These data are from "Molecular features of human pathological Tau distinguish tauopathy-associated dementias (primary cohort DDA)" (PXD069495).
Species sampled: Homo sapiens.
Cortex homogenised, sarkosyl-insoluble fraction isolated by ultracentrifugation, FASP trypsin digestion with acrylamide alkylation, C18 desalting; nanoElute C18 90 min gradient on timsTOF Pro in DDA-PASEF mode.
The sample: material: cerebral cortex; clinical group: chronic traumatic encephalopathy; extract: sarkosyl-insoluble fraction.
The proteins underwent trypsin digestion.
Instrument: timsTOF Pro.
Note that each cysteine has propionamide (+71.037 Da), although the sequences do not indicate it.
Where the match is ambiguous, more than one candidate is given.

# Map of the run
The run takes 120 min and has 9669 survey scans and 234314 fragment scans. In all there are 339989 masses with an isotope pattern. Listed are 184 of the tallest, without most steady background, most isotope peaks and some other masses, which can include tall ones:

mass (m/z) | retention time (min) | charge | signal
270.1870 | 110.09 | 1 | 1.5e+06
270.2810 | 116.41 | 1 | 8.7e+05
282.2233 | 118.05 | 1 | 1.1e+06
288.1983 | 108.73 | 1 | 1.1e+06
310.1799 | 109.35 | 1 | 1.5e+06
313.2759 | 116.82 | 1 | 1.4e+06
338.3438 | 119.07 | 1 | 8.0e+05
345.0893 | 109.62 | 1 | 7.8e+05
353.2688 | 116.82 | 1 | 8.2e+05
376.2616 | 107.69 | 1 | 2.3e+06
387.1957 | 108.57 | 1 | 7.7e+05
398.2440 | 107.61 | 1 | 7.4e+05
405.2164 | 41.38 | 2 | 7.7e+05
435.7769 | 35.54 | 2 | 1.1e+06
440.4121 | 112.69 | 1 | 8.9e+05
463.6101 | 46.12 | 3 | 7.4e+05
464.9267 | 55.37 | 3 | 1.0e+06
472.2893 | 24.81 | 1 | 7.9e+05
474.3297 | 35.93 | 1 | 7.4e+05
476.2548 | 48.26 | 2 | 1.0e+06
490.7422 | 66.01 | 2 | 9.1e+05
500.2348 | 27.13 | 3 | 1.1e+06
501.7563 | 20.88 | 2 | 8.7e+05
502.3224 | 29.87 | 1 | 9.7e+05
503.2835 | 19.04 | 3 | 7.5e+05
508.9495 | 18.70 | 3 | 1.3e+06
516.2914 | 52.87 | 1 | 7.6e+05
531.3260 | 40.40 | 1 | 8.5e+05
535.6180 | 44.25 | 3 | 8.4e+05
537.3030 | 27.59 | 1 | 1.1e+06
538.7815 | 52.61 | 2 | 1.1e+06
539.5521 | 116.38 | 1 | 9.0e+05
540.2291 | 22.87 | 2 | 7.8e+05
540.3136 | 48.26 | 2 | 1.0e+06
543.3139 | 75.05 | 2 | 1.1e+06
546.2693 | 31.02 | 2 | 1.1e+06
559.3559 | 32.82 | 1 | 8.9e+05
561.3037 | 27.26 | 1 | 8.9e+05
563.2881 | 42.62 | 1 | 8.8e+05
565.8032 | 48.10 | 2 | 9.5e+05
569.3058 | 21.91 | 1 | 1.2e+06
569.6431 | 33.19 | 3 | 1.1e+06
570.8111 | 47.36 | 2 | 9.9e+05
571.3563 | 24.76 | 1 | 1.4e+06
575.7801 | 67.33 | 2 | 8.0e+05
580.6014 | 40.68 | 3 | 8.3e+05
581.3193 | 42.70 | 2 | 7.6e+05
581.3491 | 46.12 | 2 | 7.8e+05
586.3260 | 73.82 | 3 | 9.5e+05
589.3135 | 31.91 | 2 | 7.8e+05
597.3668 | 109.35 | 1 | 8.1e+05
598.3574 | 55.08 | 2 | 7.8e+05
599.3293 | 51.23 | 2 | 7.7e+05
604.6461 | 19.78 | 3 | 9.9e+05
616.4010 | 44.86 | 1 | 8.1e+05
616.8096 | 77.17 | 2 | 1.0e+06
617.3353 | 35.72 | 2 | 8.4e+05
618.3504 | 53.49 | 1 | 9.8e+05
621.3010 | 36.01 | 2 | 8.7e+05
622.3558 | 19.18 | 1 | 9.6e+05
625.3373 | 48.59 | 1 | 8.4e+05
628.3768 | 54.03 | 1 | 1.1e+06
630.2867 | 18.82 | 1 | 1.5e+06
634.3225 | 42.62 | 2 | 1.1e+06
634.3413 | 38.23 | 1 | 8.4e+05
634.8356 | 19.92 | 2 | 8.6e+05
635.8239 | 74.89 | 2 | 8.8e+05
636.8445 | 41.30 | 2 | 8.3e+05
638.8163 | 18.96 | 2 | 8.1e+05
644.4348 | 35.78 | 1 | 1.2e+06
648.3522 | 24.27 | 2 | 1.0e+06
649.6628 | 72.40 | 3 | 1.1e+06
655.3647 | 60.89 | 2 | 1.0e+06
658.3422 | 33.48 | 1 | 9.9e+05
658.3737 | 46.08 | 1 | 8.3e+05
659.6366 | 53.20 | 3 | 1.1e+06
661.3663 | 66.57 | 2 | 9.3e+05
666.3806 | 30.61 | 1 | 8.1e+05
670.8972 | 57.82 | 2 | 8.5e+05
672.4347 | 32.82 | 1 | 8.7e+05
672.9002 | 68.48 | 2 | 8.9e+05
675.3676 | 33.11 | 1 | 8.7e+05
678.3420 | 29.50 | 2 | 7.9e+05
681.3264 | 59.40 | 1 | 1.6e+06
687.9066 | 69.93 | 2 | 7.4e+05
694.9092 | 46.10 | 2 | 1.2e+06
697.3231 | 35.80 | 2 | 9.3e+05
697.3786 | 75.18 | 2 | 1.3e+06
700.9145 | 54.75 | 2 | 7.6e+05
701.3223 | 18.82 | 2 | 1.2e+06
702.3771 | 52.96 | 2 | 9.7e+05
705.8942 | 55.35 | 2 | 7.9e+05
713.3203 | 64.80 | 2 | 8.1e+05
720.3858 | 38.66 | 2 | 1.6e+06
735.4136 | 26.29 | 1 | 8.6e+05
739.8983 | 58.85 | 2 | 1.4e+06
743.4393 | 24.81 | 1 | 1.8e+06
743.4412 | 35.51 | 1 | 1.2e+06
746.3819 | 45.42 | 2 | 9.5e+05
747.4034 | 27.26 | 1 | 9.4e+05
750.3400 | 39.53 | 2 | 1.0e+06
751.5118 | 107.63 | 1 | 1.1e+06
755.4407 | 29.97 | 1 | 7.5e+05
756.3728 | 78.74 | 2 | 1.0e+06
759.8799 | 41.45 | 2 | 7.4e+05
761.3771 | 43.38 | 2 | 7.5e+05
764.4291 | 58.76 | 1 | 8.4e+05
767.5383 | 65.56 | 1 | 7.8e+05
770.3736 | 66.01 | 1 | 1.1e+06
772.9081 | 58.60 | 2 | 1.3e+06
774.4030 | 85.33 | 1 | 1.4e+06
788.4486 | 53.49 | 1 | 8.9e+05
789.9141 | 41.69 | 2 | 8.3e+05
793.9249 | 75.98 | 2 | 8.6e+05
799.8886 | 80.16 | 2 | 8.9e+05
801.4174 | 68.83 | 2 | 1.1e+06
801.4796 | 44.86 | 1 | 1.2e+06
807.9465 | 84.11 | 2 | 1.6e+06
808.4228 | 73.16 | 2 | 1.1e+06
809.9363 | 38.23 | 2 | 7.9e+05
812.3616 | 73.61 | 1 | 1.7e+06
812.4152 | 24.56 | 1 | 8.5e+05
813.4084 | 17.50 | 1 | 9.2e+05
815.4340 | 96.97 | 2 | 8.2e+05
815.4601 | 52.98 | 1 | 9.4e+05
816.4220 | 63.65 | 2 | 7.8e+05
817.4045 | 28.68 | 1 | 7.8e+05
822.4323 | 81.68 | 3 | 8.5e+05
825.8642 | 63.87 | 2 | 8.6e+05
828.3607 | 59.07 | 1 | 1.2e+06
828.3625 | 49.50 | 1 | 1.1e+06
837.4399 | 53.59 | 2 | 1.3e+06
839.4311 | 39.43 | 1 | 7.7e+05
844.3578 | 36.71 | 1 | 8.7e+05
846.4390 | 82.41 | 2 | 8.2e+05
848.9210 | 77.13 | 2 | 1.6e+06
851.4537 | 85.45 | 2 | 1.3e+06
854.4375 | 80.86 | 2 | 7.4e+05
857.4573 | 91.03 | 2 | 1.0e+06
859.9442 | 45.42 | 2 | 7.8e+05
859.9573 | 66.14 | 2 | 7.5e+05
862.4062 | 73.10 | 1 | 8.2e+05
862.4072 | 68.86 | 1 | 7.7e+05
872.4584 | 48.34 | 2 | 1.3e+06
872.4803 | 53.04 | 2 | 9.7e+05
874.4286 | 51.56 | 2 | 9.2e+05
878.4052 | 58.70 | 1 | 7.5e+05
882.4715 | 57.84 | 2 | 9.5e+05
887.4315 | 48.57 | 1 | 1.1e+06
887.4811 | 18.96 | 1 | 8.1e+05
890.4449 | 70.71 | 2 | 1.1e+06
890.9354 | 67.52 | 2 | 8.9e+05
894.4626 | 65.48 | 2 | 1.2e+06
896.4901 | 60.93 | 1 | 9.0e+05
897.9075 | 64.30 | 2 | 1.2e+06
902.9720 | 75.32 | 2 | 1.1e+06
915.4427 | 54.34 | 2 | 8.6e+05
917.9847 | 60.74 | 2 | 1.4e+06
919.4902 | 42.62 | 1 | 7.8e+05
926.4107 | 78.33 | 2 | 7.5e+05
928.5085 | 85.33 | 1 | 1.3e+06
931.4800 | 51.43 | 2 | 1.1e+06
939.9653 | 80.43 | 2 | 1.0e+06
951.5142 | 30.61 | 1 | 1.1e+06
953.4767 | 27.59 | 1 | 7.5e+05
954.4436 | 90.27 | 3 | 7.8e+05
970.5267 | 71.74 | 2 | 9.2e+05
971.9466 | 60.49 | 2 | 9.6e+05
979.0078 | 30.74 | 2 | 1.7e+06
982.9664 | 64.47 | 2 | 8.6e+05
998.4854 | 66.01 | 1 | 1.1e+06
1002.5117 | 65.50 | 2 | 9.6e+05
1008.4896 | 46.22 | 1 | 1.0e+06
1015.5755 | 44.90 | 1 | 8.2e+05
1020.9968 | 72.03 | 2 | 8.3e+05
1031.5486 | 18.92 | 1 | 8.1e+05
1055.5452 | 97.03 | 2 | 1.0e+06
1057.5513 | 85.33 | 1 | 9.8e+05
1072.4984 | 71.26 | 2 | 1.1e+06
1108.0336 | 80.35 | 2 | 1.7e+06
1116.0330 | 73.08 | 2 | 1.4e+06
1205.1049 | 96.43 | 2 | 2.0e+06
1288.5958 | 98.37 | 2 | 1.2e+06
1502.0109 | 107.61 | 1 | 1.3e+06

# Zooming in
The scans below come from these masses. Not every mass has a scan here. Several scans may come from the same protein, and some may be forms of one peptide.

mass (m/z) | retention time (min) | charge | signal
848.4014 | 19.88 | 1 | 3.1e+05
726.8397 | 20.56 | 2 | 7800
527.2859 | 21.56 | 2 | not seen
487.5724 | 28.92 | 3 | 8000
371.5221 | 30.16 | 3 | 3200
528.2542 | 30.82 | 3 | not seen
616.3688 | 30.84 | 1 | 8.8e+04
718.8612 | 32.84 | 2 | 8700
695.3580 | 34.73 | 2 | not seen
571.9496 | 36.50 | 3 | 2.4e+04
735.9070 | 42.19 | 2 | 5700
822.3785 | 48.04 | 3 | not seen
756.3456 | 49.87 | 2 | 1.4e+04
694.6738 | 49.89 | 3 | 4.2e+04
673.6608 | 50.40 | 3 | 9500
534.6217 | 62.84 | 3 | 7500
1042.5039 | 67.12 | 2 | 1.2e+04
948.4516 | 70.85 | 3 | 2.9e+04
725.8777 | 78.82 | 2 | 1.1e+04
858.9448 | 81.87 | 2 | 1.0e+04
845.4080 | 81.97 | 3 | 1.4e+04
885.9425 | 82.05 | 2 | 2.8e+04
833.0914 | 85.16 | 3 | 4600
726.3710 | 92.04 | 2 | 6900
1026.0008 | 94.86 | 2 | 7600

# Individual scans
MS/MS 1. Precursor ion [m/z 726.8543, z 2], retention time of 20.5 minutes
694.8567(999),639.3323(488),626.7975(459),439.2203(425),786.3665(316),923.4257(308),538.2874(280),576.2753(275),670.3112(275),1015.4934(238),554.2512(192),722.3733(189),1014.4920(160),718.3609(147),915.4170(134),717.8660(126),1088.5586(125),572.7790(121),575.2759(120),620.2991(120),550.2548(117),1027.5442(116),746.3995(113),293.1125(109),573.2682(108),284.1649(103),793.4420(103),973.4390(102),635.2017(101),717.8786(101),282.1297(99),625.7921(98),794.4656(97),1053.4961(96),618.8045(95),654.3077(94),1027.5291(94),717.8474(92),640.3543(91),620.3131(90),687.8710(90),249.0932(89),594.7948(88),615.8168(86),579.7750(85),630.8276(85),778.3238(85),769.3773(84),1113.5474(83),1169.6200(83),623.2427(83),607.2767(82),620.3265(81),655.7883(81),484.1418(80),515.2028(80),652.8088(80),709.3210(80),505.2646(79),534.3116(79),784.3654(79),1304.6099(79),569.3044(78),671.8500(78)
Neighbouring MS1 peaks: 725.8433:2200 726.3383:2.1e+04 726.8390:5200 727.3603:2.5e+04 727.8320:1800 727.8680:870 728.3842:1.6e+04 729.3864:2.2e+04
Best match: LSTVEHM(ox)TVYEK
ID confidence: firm
Peaks accounted for: 694.8567 (parent-CH4SO^2), 639.3323 (y5), 626.7975 (y10^2), 439.2203 (y3), 786.3665 (y6), 923.4257 (y7), 538.2874 (y4), 576.2753 (y9^2), 670.3112 (y11^2), 722.3733 (y6-CH4SO), 1014.4920 (b9), 915.4170 (b8), 284.1649 (b3-H2O), 717.8474 (parent-H2O^2), 594.7948 (y10-CH4SO^2)

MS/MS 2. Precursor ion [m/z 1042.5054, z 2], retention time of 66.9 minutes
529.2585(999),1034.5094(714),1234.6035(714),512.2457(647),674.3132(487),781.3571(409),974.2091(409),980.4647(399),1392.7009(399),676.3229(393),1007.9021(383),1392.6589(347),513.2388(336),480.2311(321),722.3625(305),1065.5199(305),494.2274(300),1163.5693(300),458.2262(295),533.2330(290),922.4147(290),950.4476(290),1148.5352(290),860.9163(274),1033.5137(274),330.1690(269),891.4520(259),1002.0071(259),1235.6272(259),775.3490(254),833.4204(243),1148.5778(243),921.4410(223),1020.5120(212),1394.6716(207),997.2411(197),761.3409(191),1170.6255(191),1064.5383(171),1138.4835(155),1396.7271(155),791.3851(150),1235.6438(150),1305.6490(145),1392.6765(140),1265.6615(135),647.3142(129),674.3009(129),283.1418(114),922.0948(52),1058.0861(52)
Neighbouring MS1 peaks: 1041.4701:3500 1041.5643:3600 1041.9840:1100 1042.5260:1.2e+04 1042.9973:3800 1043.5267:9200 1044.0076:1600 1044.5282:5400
Best match: QTVEAYSAAVQSQLQWM(ox)K
ID confidence: firm
Peaks accounted for: 529.2585 (b5), 1234.6035 (y10), 674.3132 (b6-H2O), 1392.7009 (y12), 480.2311 (y3), 1163.5693 (y9), 458.2262 (b4), 1033.5137 (parent-H2O^2), 330.1690 (internal TVE), 1148.5778 (b11), 921.4410 (b9), 1020.5120 (b10), 761.3409 (b7-H2O), 1170.6255 (y10-CH4SO), 1064.5383 (y8), 1305.6490 (y11)

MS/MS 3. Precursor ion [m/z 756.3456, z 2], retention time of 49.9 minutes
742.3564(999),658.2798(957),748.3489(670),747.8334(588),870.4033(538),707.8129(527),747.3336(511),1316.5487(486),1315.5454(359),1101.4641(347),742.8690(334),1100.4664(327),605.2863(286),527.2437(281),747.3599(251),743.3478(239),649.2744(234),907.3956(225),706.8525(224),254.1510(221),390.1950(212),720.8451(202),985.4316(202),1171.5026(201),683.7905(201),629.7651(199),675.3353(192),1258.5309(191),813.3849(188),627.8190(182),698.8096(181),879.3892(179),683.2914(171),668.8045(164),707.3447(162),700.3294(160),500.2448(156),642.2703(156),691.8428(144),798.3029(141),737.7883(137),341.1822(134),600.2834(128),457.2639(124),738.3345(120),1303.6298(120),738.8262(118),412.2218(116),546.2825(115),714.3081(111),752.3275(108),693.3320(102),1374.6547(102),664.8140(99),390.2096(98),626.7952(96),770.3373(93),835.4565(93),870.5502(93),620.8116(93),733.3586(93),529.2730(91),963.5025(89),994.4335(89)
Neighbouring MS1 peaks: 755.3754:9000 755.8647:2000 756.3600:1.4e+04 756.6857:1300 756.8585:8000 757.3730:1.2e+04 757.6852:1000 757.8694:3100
Best match: PVGSADDGAHSQNEK
ID confidence: firm
Peaks accounted for: 742.3564 (y6), 658.2798 (y13^2), 747.8334 (parent-NH3^2), 870.4033 (y8), 707.8129 (y14^2), 747.3336 (parent-H2O^2), 1316.5487 (y13+i), 1315.5454 (y13), 1101.4641 (y10+i), 1100.4664 (y10), 605.2863 (y5), 527.2437 (b6), 649.2744 (y13-H2O^2), 907.3956 (b10), 254.1510 (b3), 390.1950 (y3), 985.4316 (y9), 1171.5026 (y11), 683.7905 (b14^2+i), 629.7651 (y12^2), 1258.5309 (y12), 813.3849 (y7), 698.8096 (y14-H2O^2), 683.2914 (b14^2), 500.2448 (y4-H2O), 642.2703 (b7), 341.1822 (b4), 412.2218 (b5), 752.3275 (b9-H2O), 770.3373 (b9), 994.4335 (b11)

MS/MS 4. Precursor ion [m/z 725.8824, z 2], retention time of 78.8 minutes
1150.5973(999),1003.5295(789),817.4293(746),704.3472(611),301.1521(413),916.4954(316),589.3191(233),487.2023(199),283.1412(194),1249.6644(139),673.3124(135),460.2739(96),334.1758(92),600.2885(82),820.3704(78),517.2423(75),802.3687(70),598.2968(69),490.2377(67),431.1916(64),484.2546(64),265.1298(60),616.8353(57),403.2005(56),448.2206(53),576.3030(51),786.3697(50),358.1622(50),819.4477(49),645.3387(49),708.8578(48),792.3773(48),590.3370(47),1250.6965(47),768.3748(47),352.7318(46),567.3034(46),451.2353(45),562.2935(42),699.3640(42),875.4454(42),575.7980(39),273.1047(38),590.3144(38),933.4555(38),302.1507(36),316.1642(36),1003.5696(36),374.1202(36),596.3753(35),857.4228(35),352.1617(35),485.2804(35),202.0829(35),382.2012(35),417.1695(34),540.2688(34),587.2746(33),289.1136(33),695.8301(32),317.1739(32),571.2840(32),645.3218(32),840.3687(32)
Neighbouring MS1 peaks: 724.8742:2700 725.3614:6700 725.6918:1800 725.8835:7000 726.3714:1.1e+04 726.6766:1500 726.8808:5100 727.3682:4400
Best match: NSVFSVLDEEIAK
ID confidence: firm
Peaks accounted for: 1150.5973 (y10), 1003.5295 (y9), 817.4293 (y7), 704.3472 (y6), 301.1521 (b3), 916.4954 (y8), 589.3191 (y5), 487.2023 (internal LDEE), 283.1412 (b3-H2O), 1249.6644 (y11), 460.2739 (y4), 334.1758 (internal SVF), 517.2423 (b5-H2O), 431.1916 (b4-NH3), 448.2206 (b4), 576.3030 (y10^2+i), 358.1622 (internal LDE), 575.7980 (y10^2), 316.1642 (internal SVF-H2O), 374.1202 (internal DEE), 202.0829 (b2)

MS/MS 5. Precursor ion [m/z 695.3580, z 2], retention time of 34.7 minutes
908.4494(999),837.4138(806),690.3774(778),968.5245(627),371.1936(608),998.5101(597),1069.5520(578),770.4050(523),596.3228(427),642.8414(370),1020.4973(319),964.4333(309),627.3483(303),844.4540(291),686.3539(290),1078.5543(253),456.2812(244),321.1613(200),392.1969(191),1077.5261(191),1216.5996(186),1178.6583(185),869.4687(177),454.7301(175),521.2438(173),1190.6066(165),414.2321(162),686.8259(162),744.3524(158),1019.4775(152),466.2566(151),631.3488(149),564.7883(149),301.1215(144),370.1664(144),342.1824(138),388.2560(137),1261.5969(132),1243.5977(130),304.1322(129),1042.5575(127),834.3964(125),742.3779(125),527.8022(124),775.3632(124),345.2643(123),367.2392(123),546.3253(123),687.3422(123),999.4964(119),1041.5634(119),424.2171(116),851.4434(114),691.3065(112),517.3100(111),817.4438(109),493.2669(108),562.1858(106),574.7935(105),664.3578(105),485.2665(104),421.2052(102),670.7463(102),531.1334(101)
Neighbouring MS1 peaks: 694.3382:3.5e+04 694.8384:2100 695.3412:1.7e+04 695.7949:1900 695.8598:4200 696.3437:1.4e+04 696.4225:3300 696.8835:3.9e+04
Best match: LRLEEEVEACK
ID confidence: firm
Peaks accounted for: 998.5101 (b8), 1069.5520 (b9), 770.4050 (b6), 686.3539 (parent-H2O^2), 321.1613 (y2), 392.1969 (y3), 869.4687 (b7), 521.2438 (y4), 1243.5977 (b10), 304.1322 (y2-NH3), 1042.5575 (a9+i), 1041.5634 (a9)

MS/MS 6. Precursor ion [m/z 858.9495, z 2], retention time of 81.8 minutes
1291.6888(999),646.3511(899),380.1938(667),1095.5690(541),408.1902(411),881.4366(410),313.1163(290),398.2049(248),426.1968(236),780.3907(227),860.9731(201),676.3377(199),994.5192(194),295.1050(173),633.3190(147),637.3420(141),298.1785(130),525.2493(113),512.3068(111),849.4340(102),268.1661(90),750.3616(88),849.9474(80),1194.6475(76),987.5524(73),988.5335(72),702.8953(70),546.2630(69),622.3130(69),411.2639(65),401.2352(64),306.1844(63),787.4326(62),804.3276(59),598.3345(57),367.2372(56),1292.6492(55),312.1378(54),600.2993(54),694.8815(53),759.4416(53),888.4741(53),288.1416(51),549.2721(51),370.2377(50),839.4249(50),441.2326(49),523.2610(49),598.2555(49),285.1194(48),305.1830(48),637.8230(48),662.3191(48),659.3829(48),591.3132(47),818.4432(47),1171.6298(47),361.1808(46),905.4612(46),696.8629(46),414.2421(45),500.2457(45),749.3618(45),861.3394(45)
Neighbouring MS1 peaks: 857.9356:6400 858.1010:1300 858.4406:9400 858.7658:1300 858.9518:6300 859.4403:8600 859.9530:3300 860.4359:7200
Best match: (pyro)-EGGSIPVTLTFQEATGK
ID confidence: fair
Peaks accounted for: 1291.6888 (y12), 646.3511 (y12^2), 1095.5690 (y10), 408.1902 (b5-H2O), 881.4366 (y8), 313.1163 (b4), 398.2049 (a5), 426.1968 (b5), 780.3907 (y7), 994.5192 (y9), 295.1050 (b4-H2O), 633.3190 (y6), 637.3420 (y12-H2O^2), 298.1785 (internal SIP), 512.3068 (internal PVTLT), 849.9474 (parent-H2O^2), 1194.6475 (y11), 702.8953 (y13^2), 622.3130 (b7), 411.2639 (internal IPVT), 523.2610 (b6), 285.1194 (a4), 305.1830 (y3), 637.8230 (y12-NH3^2), 818.4432 (b9-H2O)

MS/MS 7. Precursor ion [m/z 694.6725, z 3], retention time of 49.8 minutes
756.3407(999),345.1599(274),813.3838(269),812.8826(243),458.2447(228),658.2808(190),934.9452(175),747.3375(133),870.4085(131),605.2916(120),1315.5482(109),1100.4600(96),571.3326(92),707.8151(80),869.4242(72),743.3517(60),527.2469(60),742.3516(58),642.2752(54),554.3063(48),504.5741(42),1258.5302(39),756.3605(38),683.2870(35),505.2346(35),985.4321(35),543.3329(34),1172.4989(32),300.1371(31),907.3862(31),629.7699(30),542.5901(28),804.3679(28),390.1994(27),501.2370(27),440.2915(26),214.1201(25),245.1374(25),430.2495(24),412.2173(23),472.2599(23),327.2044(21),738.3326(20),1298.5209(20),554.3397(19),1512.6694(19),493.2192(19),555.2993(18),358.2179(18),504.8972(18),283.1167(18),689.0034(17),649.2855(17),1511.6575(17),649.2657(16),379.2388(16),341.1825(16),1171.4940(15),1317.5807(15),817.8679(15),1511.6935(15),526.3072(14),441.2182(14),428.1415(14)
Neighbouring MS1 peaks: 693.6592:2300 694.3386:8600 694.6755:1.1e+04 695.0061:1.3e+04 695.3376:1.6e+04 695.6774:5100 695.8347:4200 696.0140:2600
Compared with scan 3, this peptide measures about 570.32 Da heavier. The peaks in common include that scan's y9, y10, y11, y12, y12^2, y13, y13^2 and y14^2.
Best match: NVMLLPVGSADDGAHSQNEK
ID confidence: firm
Peaks accounted for: 756.3407 (y15^2), 345.1599 (b3), 813.3838 (y7), 812.8826 (y16^2), 458.2447 (b4), 658.2808 (y13^2), 934.9452 (y18^2), 747.3375 (y15-H2O^2), 870.4085 (y8), 605.2916 (y5), 1315.5482 (y13), 1100.4600 (y10), 571.3326 (b5), 707.8151 (y14^2), 869.4242 (y17^2), 527.2469 (internal PVGSAD), 742.3516 (y6), 554.3063 (b5-NH3), 1258.5302 (y12), 985.4321 (y9), 543.3329 (a5), 629.7699 (y12^2), 804.3679 (y16-NH3^2), 390.1994 (y3), 501.2370 (y4-NH3), 214.1201 (b2), 430.2495 (a4), 412.2173 (internal PVGSA), 1298.5209 (y13-NH3), 493.2192 (y9^2), 358.2179 (internal MLL), 341.1825 (internal PVGS), 1171.4940 (y11), 441.2182 (b4-NH3)

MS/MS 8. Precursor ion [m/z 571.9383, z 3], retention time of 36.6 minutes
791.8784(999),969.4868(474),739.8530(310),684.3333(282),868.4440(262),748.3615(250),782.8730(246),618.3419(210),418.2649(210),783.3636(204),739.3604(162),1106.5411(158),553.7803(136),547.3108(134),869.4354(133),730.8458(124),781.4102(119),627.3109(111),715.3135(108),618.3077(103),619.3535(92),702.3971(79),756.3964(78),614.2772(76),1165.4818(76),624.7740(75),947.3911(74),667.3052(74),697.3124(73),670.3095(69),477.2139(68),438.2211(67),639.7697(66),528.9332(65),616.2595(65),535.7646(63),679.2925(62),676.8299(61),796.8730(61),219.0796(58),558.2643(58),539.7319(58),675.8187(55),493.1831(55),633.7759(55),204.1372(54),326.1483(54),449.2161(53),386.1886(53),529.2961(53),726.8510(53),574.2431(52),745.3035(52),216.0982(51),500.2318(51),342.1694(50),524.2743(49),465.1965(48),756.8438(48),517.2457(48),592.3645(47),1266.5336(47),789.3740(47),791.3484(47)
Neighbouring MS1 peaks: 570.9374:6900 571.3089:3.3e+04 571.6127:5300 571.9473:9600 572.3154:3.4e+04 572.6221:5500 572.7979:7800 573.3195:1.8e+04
Best match: MSQNFHTSYAETLGK
ID confidence: firm
Peaks accounted for: 791.8784 (y14^2), 969.4868 (y9), 739.8530 (y13-NH3^2), 684.3333 (y12^2), 868.4440 (y8), 748.3615 (y13^2), 782.8730 (y14-H2O^2), 618.3419 (y6), 418.2649 (y4), 783.3636 (y14-NH3^2), 739.3604 (y13-H2O^2), 1106.5411 (y10), 553.7803 (y10^2), 547.3108 (y5), 781.4102 (y7), 627.3109 (y11^2), 618.3077 (y11-H2O^2), 639.7697 (b11-H2O^2), 219.0796 (b2), 539.7319 (b9-H2O^2), 675.8187 (y12-NH3^2), 204.1372 (y2), 326.1483 (internal HTS), 529.2961 (y5-H2O), 745.3035 (b6), 216.0982 (internal SQ), 465.1965 (internal YAET)

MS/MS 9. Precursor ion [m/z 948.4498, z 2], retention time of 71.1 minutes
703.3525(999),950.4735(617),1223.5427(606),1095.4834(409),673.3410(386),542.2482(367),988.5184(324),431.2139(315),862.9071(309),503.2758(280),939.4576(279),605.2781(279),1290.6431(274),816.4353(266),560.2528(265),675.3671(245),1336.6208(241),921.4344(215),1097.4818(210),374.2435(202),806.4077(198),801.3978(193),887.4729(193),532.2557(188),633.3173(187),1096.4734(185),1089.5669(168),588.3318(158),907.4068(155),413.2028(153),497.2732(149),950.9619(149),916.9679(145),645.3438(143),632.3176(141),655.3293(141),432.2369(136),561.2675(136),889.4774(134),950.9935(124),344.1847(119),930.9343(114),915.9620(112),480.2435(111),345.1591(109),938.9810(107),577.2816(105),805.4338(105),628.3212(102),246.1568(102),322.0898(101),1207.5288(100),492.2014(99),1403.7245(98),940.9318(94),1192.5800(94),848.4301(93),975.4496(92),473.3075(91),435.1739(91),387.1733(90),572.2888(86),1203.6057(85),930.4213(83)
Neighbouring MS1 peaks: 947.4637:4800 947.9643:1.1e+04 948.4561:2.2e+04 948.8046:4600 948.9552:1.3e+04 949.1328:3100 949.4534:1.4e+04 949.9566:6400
Best match: TDLTEIQCDMSDVNLK
ID confidence: firm
Peaks accounted for: 1223.5427 (y10), 1095.4834 (y9), 673.3410 (b6), 542.2482 (b5-H2O), 431.2139 (b4), 560.2528 (b5), 675.3671 (y6), 1336.6208 (y11), 921.4344 (y8), 374.2435 (y3), 806.4077 (y7), 801.3978 (b7), 588.3318 (y5), 413.2028 (b4-H2O), 645.3438 (a6), 655.3293 (b6-H2O), 975.4496 (b8), 473.3075 (y4)
Probably mixed in: AVCM(ox)LSNTTAIAEAWAR (2+, m/z 947.96): 246.1568 (y2), 345.1591 (b3), 432.2369 (y3), 503.2758 (y4), 605.2781 (b5), 632.3176 (y5), 703.3525 (y6), 816.4353 (y7), 887.4729 (y8), 907.4068 (b8), 988.5184 (y9), 1089.5669 (y10), 1203.6057 (y11), 1290.6431 (y12), 1403.7245 (y13)

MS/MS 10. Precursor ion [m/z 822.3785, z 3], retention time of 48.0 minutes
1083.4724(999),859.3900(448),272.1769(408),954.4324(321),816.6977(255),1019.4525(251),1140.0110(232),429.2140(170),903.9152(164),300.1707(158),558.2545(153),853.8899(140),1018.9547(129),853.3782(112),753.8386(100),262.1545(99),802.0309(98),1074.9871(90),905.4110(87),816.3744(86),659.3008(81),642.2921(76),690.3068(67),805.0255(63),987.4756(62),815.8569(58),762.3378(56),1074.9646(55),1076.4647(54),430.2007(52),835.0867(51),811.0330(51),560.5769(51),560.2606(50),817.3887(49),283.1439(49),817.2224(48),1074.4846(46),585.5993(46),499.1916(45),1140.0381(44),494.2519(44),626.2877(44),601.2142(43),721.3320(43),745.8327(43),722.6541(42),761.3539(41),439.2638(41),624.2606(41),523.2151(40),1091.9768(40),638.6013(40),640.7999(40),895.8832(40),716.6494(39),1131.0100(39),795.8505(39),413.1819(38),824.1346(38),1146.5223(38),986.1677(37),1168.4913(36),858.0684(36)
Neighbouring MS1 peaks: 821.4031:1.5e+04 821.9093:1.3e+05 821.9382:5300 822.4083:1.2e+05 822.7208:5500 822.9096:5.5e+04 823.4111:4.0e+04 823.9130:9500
Best match: WIEETTAQQEMMKPGQAEDSR
ID confidence: firm
Peaks accounted for: 1083.4724 (y19^2), 859.3900 (y8), 272.1769 (a2), 954.4324 (y17^2), 816.6977 (parent-NH3^3), 1019.4525 (y18^2+i), 1140.0110 (y20^2), 429.2140 (b3), 903.9152 (y16^2), 300.1707 (b2), 558.2545 (b4), 1018.9547 (y18^2), 853.3782 (y15^2), 753.8386 (y13^2), 262.1545 (y2), 1074.9871 (y19-H2O^2+i), 816.3744 (parent-H2O^3), 659.3008 (b5), 987.4756 (y9), 762.3378 (y7), 1074.9646 (y19-NH3^2), 430.2007 (y8^2), 1074.4846 (y19-H2O^2), 494.2519 (y9^2), 722.6541 (y19^3), 1131.0100 (y20-H2O^2)

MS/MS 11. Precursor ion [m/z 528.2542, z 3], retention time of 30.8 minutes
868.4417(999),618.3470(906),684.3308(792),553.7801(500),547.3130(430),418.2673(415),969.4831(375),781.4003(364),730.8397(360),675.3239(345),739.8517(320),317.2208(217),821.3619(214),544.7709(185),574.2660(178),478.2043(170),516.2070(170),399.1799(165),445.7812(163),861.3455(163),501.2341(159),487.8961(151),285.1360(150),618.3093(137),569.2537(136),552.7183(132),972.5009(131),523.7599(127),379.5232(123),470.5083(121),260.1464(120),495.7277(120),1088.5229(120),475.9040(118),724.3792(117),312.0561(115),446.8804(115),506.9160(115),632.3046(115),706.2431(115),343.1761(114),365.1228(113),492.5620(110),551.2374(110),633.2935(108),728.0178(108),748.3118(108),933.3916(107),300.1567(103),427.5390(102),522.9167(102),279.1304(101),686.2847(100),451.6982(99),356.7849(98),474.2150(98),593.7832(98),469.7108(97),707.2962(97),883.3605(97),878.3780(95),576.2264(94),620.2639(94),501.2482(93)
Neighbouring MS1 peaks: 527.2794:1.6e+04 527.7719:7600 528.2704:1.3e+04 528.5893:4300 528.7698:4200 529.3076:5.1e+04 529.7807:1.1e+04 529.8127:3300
Compared with scan 8, this peptide measures about 131.05 Da lighter. Recurring here: scan 8's y4, y5, y6, y7, y8, y9, y10^2 and y12^2.
Best match: SQNFHTSYAETLGK
ID confidence: firm
Peaks accounted for: 868.4417 (y8), 618.3470 (y6), 684.3308 (y12^2), 553.7801 (y10^2), 547.3130 (y5), 418.2673 (y4), 969.4831 (y9), 781.4003 (y7), 675.3239 (y12-H2O^2), 739.8517 (y13-NH3^2), 317.2208 (y3), 544.7709 (y10-H2O^2), 399.1799 (internal NFH), 285.1360 (internal FH), 618.3093 (y11-H2O^2), 1088.5229 (y10-H2O)

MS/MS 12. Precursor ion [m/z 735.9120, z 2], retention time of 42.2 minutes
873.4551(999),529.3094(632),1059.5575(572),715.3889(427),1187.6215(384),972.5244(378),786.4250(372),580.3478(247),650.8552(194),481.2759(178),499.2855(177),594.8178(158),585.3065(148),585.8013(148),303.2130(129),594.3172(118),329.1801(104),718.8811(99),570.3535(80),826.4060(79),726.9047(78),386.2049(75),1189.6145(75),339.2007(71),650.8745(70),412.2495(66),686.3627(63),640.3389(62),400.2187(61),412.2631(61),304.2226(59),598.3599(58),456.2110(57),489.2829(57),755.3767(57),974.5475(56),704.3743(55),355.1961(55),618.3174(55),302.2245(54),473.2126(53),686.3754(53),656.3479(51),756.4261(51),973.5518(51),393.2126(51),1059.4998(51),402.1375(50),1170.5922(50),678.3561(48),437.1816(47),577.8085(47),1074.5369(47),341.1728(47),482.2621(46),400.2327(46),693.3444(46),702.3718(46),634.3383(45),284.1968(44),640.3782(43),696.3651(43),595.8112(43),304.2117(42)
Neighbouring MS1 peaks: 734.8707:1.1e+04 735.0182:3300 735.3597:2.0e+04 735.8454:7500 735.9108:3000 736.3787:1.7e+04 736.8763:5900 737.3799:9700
Best match: VAIQSVSAWPEKR
ID confidence: firm
Peaks accounted for: 873.4551 (y7), 529.3094 (y4), 1059.5575 (y9), 715.3889 (y5), 1187.6215 (y10), 972.5244 (y8), 786.4250 (y6), 580.3478 (b6-H2O), 650.8552 (y11^2), 481.2759 (b5-H2O), 499.2855 (b5), 594.8178 (y10^2+i), 585.3065 (y10-H2O^2), 585.8013 (y10-NH3^2), 303.2130 (y2), 594.3172 (y10^2), 329.1801 (internal IQS), 726.9047 (parent-H2O^2), 412.2495 (b4), 640.3389 (b12-NH3^2), 400.2187 (internal AIQS), 598.3599 (b6), 355.1961 (internal PEK), 686.3754 (y12^2), 756.4261 (b8), 1170.5922 (y10-NH3), 482.2621 (b5-NH3), 284.1968 (b3)

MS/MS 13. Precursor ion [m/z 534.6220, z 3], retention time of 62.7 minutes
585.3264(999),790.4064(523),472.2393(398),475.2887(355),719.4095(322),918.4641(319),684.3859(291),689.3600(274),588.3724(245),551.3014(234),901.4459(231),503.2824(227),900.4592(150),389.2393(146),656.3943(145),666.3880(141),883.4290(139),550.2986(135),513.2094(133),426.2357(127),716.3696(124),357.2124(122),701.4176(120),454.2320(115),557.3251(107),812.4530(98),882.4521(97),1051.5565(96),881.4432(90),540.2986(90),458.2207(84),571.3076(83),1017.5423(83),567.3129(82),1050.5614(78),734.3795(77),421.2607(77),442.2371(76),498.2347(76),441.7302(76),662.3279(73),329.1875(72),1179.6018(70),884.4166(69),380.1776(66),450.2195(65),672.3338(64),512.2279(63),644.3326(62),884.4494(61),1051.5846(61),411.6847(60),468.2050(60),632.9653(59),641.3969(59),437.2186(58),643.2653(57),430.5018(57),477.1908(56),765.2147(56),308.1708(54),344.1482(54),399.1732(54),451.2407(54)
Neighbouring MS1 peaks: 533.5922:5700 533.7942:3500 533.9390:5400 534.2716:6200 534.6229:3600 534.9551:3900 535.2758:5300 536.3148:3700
Best match: KDLDLVQTWNLEK
ID confidence: firm
Peaks accounted for: 585.3264 (b5), 790.4064 (y6), 472.2393 (b4), 918.4641 (y7), 684.3859 (b6), 689.3600 (y5), 901.4459 (y7-NH3), 503.2824 (y4), 900.4592 (y7-H2O), 389.2393 (y3), 656.3943 (a6), 666.3880 (b6-H2O), 550.2986 (b9^2), 357.2124 (b3), 454.2320 (b4-H2O), 557.3251 (a5), 812.4530 (b7), 1017.5423 (y8), 567.3129 (b5-H2O), 672.3338 (y5-NH3)

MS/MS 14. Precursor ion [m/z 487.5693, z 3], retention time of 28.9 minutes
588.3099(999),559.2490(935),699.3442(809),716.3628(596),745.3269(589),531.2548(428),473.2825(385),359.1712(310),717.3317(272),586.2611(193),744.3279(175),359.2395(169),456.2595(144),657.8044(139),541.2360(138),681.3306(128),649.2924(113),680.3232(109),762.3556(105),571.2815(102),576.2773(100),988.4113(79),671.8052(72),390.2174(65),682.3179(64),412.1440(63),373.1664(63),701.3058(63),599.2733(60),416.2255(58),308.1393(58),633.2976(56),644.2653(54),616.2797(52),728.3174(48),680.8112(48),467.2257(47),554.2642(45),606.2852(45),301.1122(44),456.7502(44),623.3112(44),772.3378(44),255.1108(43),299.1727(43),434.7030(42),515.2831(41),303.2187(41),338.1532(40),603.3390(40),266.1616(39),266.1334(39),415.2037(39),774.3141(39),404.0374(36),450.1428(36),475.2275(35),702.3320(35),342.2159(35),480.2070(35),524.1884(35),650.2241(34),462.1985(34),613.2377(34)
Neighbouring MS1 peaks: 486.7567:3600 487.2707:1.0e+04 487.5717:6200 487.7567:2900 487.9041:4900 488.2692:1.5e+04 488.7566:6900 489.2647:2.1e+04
Best match: TDRDAWQDNALR
ID confidence: firm
Peaks accounted for: 588.3099 (y5), 559.2490 (b5), 699.3442 (y6-NH3), 716.3628 (y6), 745.3269 (b6), 531.2548 (a5), 473.2825 (y4), 717.3317 (a6), 359.2395 (y3), 456.2595 (y4-NH3), 541.2360 (b5-H2O), 680.3232 (y11^2), 571.2815 (y5-NH3), 988.4113 (b8), 671.8052 (y11-NH3^2), 373.1664 (b6^2), 301.1122 (internal DNA), 299.1727 (internal NAL), 342.2159 (y3-NH3)

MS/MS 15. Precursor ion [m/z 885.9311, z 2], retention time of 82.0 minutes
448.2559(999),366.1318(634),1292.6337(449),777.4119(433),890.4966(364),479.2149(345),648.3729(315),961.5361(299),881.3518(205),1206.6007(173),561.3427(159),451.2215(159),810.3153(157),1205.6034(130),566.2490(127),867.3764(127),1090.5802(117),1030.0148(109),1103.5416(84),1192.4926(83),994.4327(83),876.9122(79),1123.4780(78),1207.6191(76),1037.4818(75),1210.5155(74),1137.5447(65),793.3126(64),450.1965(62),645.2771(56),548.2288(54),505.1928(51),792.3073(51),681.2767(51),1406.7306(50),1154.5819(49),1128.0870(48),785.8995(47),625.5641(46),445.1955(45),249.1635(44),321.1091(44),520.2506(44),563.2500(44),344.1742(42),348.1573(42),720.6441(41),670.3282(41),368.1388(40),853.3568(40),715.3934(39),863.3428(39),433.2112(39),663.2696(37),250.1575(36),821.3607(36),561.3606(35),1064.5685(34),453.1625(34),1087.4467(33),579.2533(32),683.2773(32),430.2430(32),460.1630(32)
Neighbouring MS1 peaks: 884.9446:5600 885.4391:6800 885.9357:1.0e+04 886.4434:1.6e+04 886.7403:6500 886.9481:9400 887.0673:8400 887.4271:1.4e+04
Best match: SDYISDEALESLPGFK
ID confidence: firm
Peaks accounted for: 448.2559 (y4), 366.1318 (b3), 1292.6337 (y12), 777.4119 (y7), 890.4966 (y8), 479.2149 (b4), 648.3729 (y6), 961.5361 (y9), 881.3518 (b8), 1206.6007 (y11+i), 561.3427 (y5), 451.2215 (a4), 810.3153 (b7), 1205.6034 (y11), 566.2490 (b5), 1090.5802 (y10), 1192.4926 (b11-H2O), 994.4327 (b9), 876.9122 (parent-H2O^2), 1123.4780 (b10), 1210.5155 (b11), 548.2288 (b5-H2O), 792.3073 (b7-H2O), 681.2767 (b6), 445.1955 (internal ISDE), 853.3568 (a8), 863.3428 (b8-H2O), 663.2696 (b6-H2O), 430.2430 (y4-H2O)

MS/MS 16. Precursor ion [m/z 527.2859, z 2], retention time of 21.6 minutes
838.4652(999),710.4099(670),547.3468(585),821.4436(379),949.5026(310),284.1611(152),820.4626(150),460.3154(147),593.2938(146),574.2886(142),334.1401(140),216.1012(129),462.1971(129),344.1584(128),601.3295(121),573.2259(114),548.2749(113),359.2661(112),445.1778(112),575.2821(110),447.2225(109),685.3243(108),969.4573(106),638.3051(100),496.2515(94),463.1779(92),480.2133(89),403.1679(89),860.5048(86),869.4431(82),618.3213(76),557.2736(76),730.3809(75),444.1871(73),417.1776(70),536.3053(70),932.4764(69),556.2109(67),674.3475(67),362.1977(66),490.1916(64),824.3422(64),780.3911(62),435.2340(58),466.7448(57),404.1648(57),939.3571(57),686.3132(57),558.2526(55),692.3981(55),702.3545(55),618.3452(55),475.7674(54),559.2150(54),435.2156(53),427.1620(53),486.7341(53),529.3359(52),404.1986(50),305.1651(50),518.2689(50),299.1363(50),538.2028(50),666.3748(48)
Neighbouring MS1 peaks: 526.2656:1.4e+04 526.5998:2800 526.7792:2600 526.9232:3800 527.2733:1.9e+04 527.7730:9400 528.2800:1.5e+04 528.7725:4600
Best match: SQQYSTIVK
ID confidence: firm
Peaks accounted for: 838.4652 (y7), 710.4099 (y6), 547.3468 (y5), 821.4436 (y7-NH3), 949.5026 (y8-NH3), 820.4626 (y7-H2O), 460.3154 (y4), 216.1012 (b2), 344.1584 (b3), 359.2661 (y3), 480.2133 (internal QYST), 490.1916 (b4-NH3), 692.3981 (y6-H2O), 529.3359 (y5-H2O)

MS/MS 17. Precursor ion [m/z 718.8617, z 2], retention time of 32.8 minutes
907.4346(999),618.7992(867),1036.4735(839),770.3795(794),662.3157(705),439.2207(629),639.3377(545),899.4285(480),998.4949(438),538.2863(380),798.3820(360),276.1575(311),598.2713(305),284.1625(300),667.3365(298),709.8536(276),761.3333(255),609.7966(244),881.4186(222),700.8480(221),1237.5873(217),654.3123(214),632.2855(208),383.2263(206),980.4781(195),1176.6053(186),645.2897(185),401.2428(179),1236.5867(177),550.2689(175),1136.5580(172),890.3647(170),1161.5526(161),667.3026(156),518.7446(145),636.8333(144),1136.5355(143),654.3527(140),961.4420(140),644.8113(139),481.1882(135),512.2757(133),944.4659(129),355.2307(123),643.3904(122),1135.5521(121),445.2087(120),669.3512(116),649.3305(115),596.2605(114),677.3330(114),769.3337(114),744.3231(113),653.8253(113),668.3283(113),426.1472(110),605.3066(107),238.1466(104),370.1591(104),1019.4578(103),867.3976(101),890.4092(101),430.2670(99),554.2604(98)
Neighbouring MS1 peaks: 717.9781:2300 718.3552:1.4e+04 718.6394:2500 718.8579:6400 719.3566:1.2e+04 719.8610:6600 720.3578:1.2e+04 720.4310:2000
Against scan 1, the neutral mass is about 15.99 Da lighter. The peaks in common include that scan's y3, y4 and y5. Shifted by that mass, divided by the ion's charge: scan 1's b8 to 899.4285, b9 to 998.4949, y6 to 770.3795, y7 to 907.4346, y10^2 to 618.7992.
Best match: LSTVEHMTVYEK
ID confidence: firm
Peaks accounted for: 907.4346 (y7), 618.7992 (y10^2), 1036.4735 (y8), 770.3795 (y6), 662.3157 (y11^2), 439.2207 (y3), 639.3377 (y5), 899.4285 (b8), 998.4949 (b9), 538.2863 (y4), 798.3820 (b7), 276.1575 (y2), 284.1625 (b3-H2O), 667.3365 (b6), 709.8536 (parent-H2O^2), 609.7966 (y10-H2O^2), 881.4186 (b8-H2O), 1237.5873 (y10+i), 383.2263 (b4-H2O), 980.4781 (b9-H2O), 401.2428 (b4), 1236.5867 (y10), 1161.5526 (b10), 518.7446 (y8^2), 512.2757 (b5-H2O), 1135.5521 (y9), 445.2087 (y7-H2O^2), 649.3305 (b6-H2O), 1019.4578 (y8-NH3), 890.4092 (y7-NH3)

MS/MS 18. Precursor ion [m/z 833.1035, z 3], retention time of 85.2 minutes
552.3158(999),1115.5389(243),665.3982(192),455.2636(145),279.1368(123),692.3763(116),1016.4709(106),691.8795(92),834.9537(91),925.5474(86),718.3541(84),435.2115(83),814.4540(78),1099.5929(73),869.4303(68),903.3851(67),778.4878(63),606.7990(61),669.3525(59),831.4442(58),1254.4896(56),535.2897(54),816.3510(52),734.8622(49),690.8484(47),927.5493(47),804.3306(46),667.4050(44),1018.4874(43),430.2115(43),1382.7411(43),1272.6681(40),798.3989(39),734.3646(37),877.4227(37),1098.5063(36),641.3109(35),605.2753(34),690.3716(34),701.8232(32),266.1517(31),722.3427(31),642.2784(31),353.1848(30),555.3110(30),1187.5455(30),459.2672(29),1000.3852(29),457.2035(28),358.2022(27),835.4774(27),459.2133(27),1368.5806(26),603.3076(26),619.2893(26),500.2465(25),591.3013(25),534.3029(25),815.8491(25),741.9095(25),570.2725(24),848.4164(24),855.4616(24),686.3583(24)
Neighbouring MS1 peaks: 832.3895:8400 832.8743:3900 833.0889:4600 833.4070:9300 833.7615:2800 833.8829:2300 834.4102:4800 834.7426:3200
Best match: VISPTGNEAM(ox)VPSVCFLIPPPNK
ID confidence: firm
Peaks accounted for: 552.3158 (y5), 1115.5389 (b11), 665.3982 (y6), 455.2636 (y4), 692.3763 (y12^2+i), 1016.4709 (b10), 691.8795 (y12^2), 925.5474 (y8), 718.3541 (internal PSVCFL), 1099.5929 (y9), 869.4303 (b9), 778.4878 (y7), 669.3525 (b7), 535.2897 (y5-NH3), 1382.7411 (y12), 798.3989 (b8), 1098.5063 (b11-NH3), 605.2753 (internal PSVCF), 555.3110 (b6), 358.2022 (y3)

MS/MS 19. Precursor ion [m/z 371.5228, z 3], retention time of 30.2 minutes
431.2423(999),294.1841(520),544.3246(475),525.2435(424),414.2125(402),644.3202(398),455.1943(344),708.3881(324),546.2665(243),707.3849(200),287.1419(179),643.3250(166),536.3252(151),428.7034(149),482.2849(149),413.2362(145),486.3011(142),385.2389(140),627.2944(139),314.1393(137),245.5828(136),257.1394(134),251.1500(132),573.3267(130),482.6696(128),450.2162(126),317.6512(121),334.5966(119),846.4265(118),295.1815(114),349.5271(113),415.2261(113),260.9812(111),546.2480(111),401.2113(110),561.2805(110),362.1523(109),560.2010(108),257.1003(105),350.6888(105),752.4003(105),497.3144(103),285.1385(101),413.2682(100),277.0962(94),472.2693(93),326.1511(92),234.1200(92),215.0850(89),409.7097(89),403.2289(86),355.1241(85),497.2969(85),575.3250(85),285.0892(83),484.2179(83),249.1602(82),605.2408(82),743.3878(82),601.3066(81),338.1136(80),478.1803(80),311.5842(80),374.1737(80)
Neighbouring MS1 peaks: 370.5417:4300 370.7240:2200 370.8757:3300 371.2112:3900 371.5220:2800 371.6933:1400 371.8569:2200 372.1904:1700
Best match: YNQYIHFK
ID confidence: firm
Peaks accounted for: 431.2423 (y3), 294.1841 (y2), 544.3246 (y4), 414.2125 (y3-NH3), 707.3849 (y5), 561.2805 (internal YIHF), 409.7097 (y6-NH3^2)

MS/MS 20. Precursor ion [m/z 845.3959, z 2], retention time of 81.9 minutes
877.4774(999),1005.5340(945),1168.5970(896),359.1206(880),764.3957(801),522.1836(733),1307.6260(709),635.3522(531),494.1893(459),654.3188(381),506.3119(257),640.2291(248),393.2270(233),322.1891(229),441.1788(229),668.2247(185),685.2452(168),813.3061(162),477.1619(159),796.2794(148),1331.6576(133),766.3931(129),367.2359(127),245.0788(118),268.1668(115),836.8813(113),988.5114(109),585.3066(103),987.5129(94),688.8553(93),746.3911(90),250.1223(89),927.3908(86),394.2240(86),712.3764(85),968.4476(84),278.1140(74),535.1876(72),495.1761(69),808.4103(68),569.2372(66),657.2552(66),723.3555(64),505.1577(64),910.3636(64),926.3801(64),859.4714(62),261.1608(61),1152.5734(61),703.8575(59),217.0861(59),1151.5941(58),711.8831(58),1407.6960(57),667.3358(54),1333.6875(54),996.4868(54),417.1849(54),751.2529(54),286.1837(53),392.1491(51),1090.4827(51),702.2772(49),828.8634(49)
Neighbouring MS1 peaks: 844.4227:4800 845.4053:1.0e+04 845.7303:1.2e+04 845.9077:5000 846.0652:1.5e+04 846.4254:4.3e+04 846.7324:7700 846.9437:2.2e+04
Best match: DENYYQLEELAFR
ID confidence: firm
Peaks accounted for: 877.4774 (y7), 1005.5340 (y8), 1168.5970 (y9), 359.1206 (b3), 764.3957 (y6), 522.1836 (b4), 635.3522 (y5), 494.1893 (a4), 506.3119 (y4), 393.2270 (y3), 322.1891 (y2), 441.1788 (internal NYY), 668.2247 (b5-NH3), 685.2452 (b5), 813.3061 (b6), 796.2794 (b6-NH3), 1331.6576 (y10), 245.0788 (b2), 836.8813 (parent-NH3^2), 988.5114 (y8-NH3), 987.5129 (y8-H2O), 746.3911 (y6-H2O), 278.1140 (internal NY), 569.2372 (internal NYYQ), 657.2552 (a5), 723.3555 (y11^2), 505.1577 (b4-NH3), 926.3801 (b7), 859.4714 (y7-H2O), 217.0861 (a2), 1151.5941 (y9-NH3)

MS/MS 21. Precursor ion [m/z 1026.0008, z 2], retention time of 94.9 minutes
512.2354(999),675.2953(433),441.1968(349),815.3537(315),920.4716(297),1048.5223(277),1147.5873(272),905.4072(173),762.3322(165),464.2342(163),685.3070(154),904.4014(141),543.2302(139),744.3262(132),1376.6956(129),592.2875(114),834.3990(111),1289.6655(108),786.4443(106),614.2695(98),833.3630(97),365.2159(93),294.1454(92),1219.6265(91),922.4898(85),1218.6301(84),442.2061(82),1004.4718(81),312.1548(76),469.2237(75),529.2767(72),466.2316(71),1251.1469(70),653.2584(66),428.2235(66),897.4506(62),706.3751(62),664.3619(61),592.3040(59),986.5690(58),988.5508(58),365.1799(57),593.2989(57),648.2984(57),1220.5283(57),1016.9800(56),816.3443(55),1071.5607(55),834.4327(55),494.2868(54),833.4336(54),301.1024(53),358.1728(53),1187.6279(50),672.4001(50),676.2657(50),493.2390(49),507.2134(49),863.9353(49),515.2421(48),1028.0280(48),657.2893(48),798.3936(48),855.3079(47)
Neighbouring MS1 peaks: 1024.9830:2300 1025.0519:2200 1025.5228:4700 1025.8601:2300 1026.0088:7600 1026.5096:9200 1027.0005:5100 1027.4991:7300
Best match: (pyro)-QTVEAYSAAVQSQLQWMK
ID confidence: firm
Peaks accounted for: 512.2354 (b5), 675.2953 (b6), 441.1968 (b4), 815.3537 (b8-H2O), 920.4716 (y7), 1048.5223 (y8), 1147.5873 (y9), 762.3322 (b7), 464.2342 (y3), 904.4014 (b9), 744.3262 (b7-H2O), 1376.6956 (y12), 592.2875 (y4), 1289.6655 (y11), 833.3630 (b8), 294.1454 (b3-H2O), 1219.6265 (y10+i), 1218.6301 (y10), 312.1548 (b3), 1016.9800 (parent-H2O^2), 816.3443 (b8-NH3), 834.4327 (y6+i), 833.4336 (y6), 657.2893 (b6-H2O)

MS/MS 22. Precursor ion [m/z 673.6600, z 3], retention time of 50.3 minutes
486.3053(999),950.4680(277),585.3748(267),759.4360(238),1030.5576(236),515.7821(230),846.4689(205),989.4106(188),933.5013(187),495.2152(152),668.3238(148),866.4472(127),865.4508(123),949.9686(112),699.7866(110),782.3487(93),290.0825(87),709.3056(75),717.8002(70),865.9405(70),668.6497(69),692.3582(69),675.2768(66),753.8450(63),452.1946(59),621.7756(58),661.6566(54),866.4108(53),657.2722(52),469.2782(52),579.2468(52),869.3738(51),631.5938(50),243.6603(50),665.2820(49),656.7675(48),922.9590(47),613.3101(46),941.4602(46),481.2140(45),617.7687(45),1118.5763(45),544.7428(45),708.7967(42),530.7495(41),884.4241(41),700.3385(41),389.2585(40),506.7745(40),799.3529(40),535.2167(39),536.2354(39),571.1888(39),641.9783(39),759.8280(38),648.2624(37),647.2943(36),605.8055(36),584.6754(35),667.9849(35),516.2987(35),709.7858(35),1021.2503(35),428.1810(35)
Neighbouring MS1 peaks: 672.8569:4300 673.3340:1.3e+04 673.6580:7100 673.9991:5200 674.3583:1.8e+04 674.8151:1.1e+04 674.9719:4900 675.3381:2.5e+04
Best match: CDSFLHQSPSSSSVPTLR
ID confidence: good
Peaks accounted for: 486.3053 (y4), 585.3748 (y5), 759.4360 (y7), 1030.5576 (y10), 515.7821 (y10^2), 846.4689 (y8), 989.4106 (b8), 933.5013 (y9), 495.2152 (b8^2), 865.4508 (y16^2), 290.0825 (b2), 717.8002 (b13^2), 621.7756 (b11-H2O^2), 469.2782 (y4-NH3), 665.2820 (b12-H2O^2), 922.9590 (y17^2), 708.7967 (b13-H2O^2), 506.7745 (y10-H2O^2), 535.2167 (b9-NH3^2), 667.9849 (parent-NH3^3)

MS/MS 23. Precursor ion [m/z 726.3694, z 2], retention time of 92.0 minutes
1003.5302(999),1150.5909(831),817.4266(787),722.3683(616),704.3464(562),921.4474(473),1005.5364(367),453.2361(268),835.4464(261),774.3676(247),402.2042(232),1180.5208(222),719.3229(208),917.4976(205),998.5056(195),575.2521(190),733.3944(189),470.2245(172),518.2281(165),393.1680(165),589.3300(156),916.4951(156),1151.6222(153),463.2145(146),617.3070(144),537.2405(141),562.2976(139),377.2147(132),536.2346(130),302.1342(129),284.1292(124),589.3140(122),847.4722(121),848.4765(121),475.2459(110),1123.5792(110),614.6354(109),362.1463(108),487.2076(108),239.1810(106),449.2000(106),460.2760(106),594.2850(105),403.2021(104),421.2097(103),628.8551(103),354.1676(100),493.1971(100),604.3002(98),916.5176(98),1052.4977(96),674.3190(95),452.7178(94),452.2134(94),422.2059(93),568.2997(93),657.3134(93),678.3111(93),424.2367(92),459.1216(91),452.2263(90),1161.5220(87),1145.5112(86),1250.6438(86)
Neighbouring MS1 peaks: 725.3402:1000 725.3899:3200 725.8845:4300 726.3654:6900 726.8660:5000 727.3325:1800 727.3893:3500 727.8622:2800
Against scan 4, this peptide measures about 0.97 Da heavier. Shared peaks include that scan's y4, y5, y6, y7, y8, y9 and y10. Shifted by that mass: scan 4's b3 to 302.1342, b4 to 449.2000.
Best match: N(deam)SVFSVLDEEIAK
ID confidence: good
Peaks accounted for: 1003.5302 (y9), 1150.5909 (y10), 817.4266 (y7), 704.3464 (y6), 518.2281 (b5-H2O), 916.4951 (y8), 536.2346 (b5), 302.1342 (b3), 589.3140 (y5), 449.2000 (b4), 460.2760 (y4), 421.2097 (a4)

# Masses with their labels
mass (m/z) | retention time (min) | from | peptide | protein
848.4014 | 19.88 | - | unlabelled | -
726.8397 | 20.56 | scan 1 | LSTVEHM(ox)TVYEK | ENPP6
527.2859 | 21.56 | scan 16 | SQQYSTIVK | MACF1
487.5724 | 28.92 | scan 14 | TDRDAWQDNALR | MACF1
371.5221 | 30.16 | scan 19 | YNQYIHFK | MACF1
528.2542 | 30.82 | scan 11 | SQNFHTSYAETLGK | MACF1
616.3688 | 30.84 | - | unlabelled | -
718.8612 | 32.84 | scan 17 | LSTVEHMTVYEK | ENPP6
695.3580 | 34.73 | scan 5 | LRLEEEVEACK | MACF1
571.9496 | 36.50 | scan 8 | MSQNFHTSYAETLGK | MACF1
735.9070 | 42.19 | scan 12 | VAIQSVSAWPEKR | CNDP2
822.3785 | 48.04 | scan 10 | WIEETTAQQEMMKPGQAEDSR | MACF1
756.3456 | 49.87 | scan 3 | PVGSADDGAHSQNEK | CNDP2
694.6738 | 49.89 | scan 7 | NVMLLPVGSADDGAHSQNEK | CNDP2
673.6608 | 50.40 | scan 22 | CDSFLHQSPSSSSVPTLR | MACF1
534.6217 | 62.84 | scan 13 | KDLDLVQTWNLEK | MACF1
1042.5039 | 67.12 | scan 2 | QTVEAYSAAVQSQLQWM(ox)K | MACF1
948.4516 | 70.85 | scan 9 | TDLTEIQCDMSDVNLK | a variant or close relative of MACF1
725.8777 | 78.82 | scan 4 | NSVFSVLDEEIAK | MACF1
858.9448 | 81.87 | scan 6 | (pyro)-EGGSIPVTLTFQEATGK (uncertain) | CNDP2, if the peptide is right
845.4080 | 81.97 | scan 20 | DENYYQLEELAFR | MACF1
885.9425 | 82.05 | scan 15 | SDYISDEALESLPGFK | ENPP6
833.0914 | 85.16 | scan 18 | VISPTGNEAM(ox)VPSVCFLIPPPNK | MACF1
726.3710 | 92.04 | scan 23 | N(deam)SVFSVLDEEIAK | MACF1
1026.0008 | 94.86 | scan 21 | (pyro)-QTVEAYSAAVQSQLQWMK | MACF1

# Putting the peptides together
- Scans 1, 15 and 17: 2 peptides of Glycerophosphocholine cholinephosphodiesterase ENPP6 (ENPP6, Q6UWR7). These scans cover residues 36-51 and 290-301 of its 440 residues.
- Scans 2, 4, 5, 8, 9, 10, 11, 13, 14, 16, 18, 19, 20, 21, 22 and 23: 14 peptides of Microtubule-actin cross-linking factor 1, isoforms 1/2/3/4/5 (MACF1, Q9UPN3) or of its close relatives.
- Scans 3, 7 and 12: 3 peptides of Cytosolic non-specific dipeptidase (CNDP2, Q96KP4). These scans cover residues 26-38 and 431-450 of its 475 residues. Scan 6 may belong here too.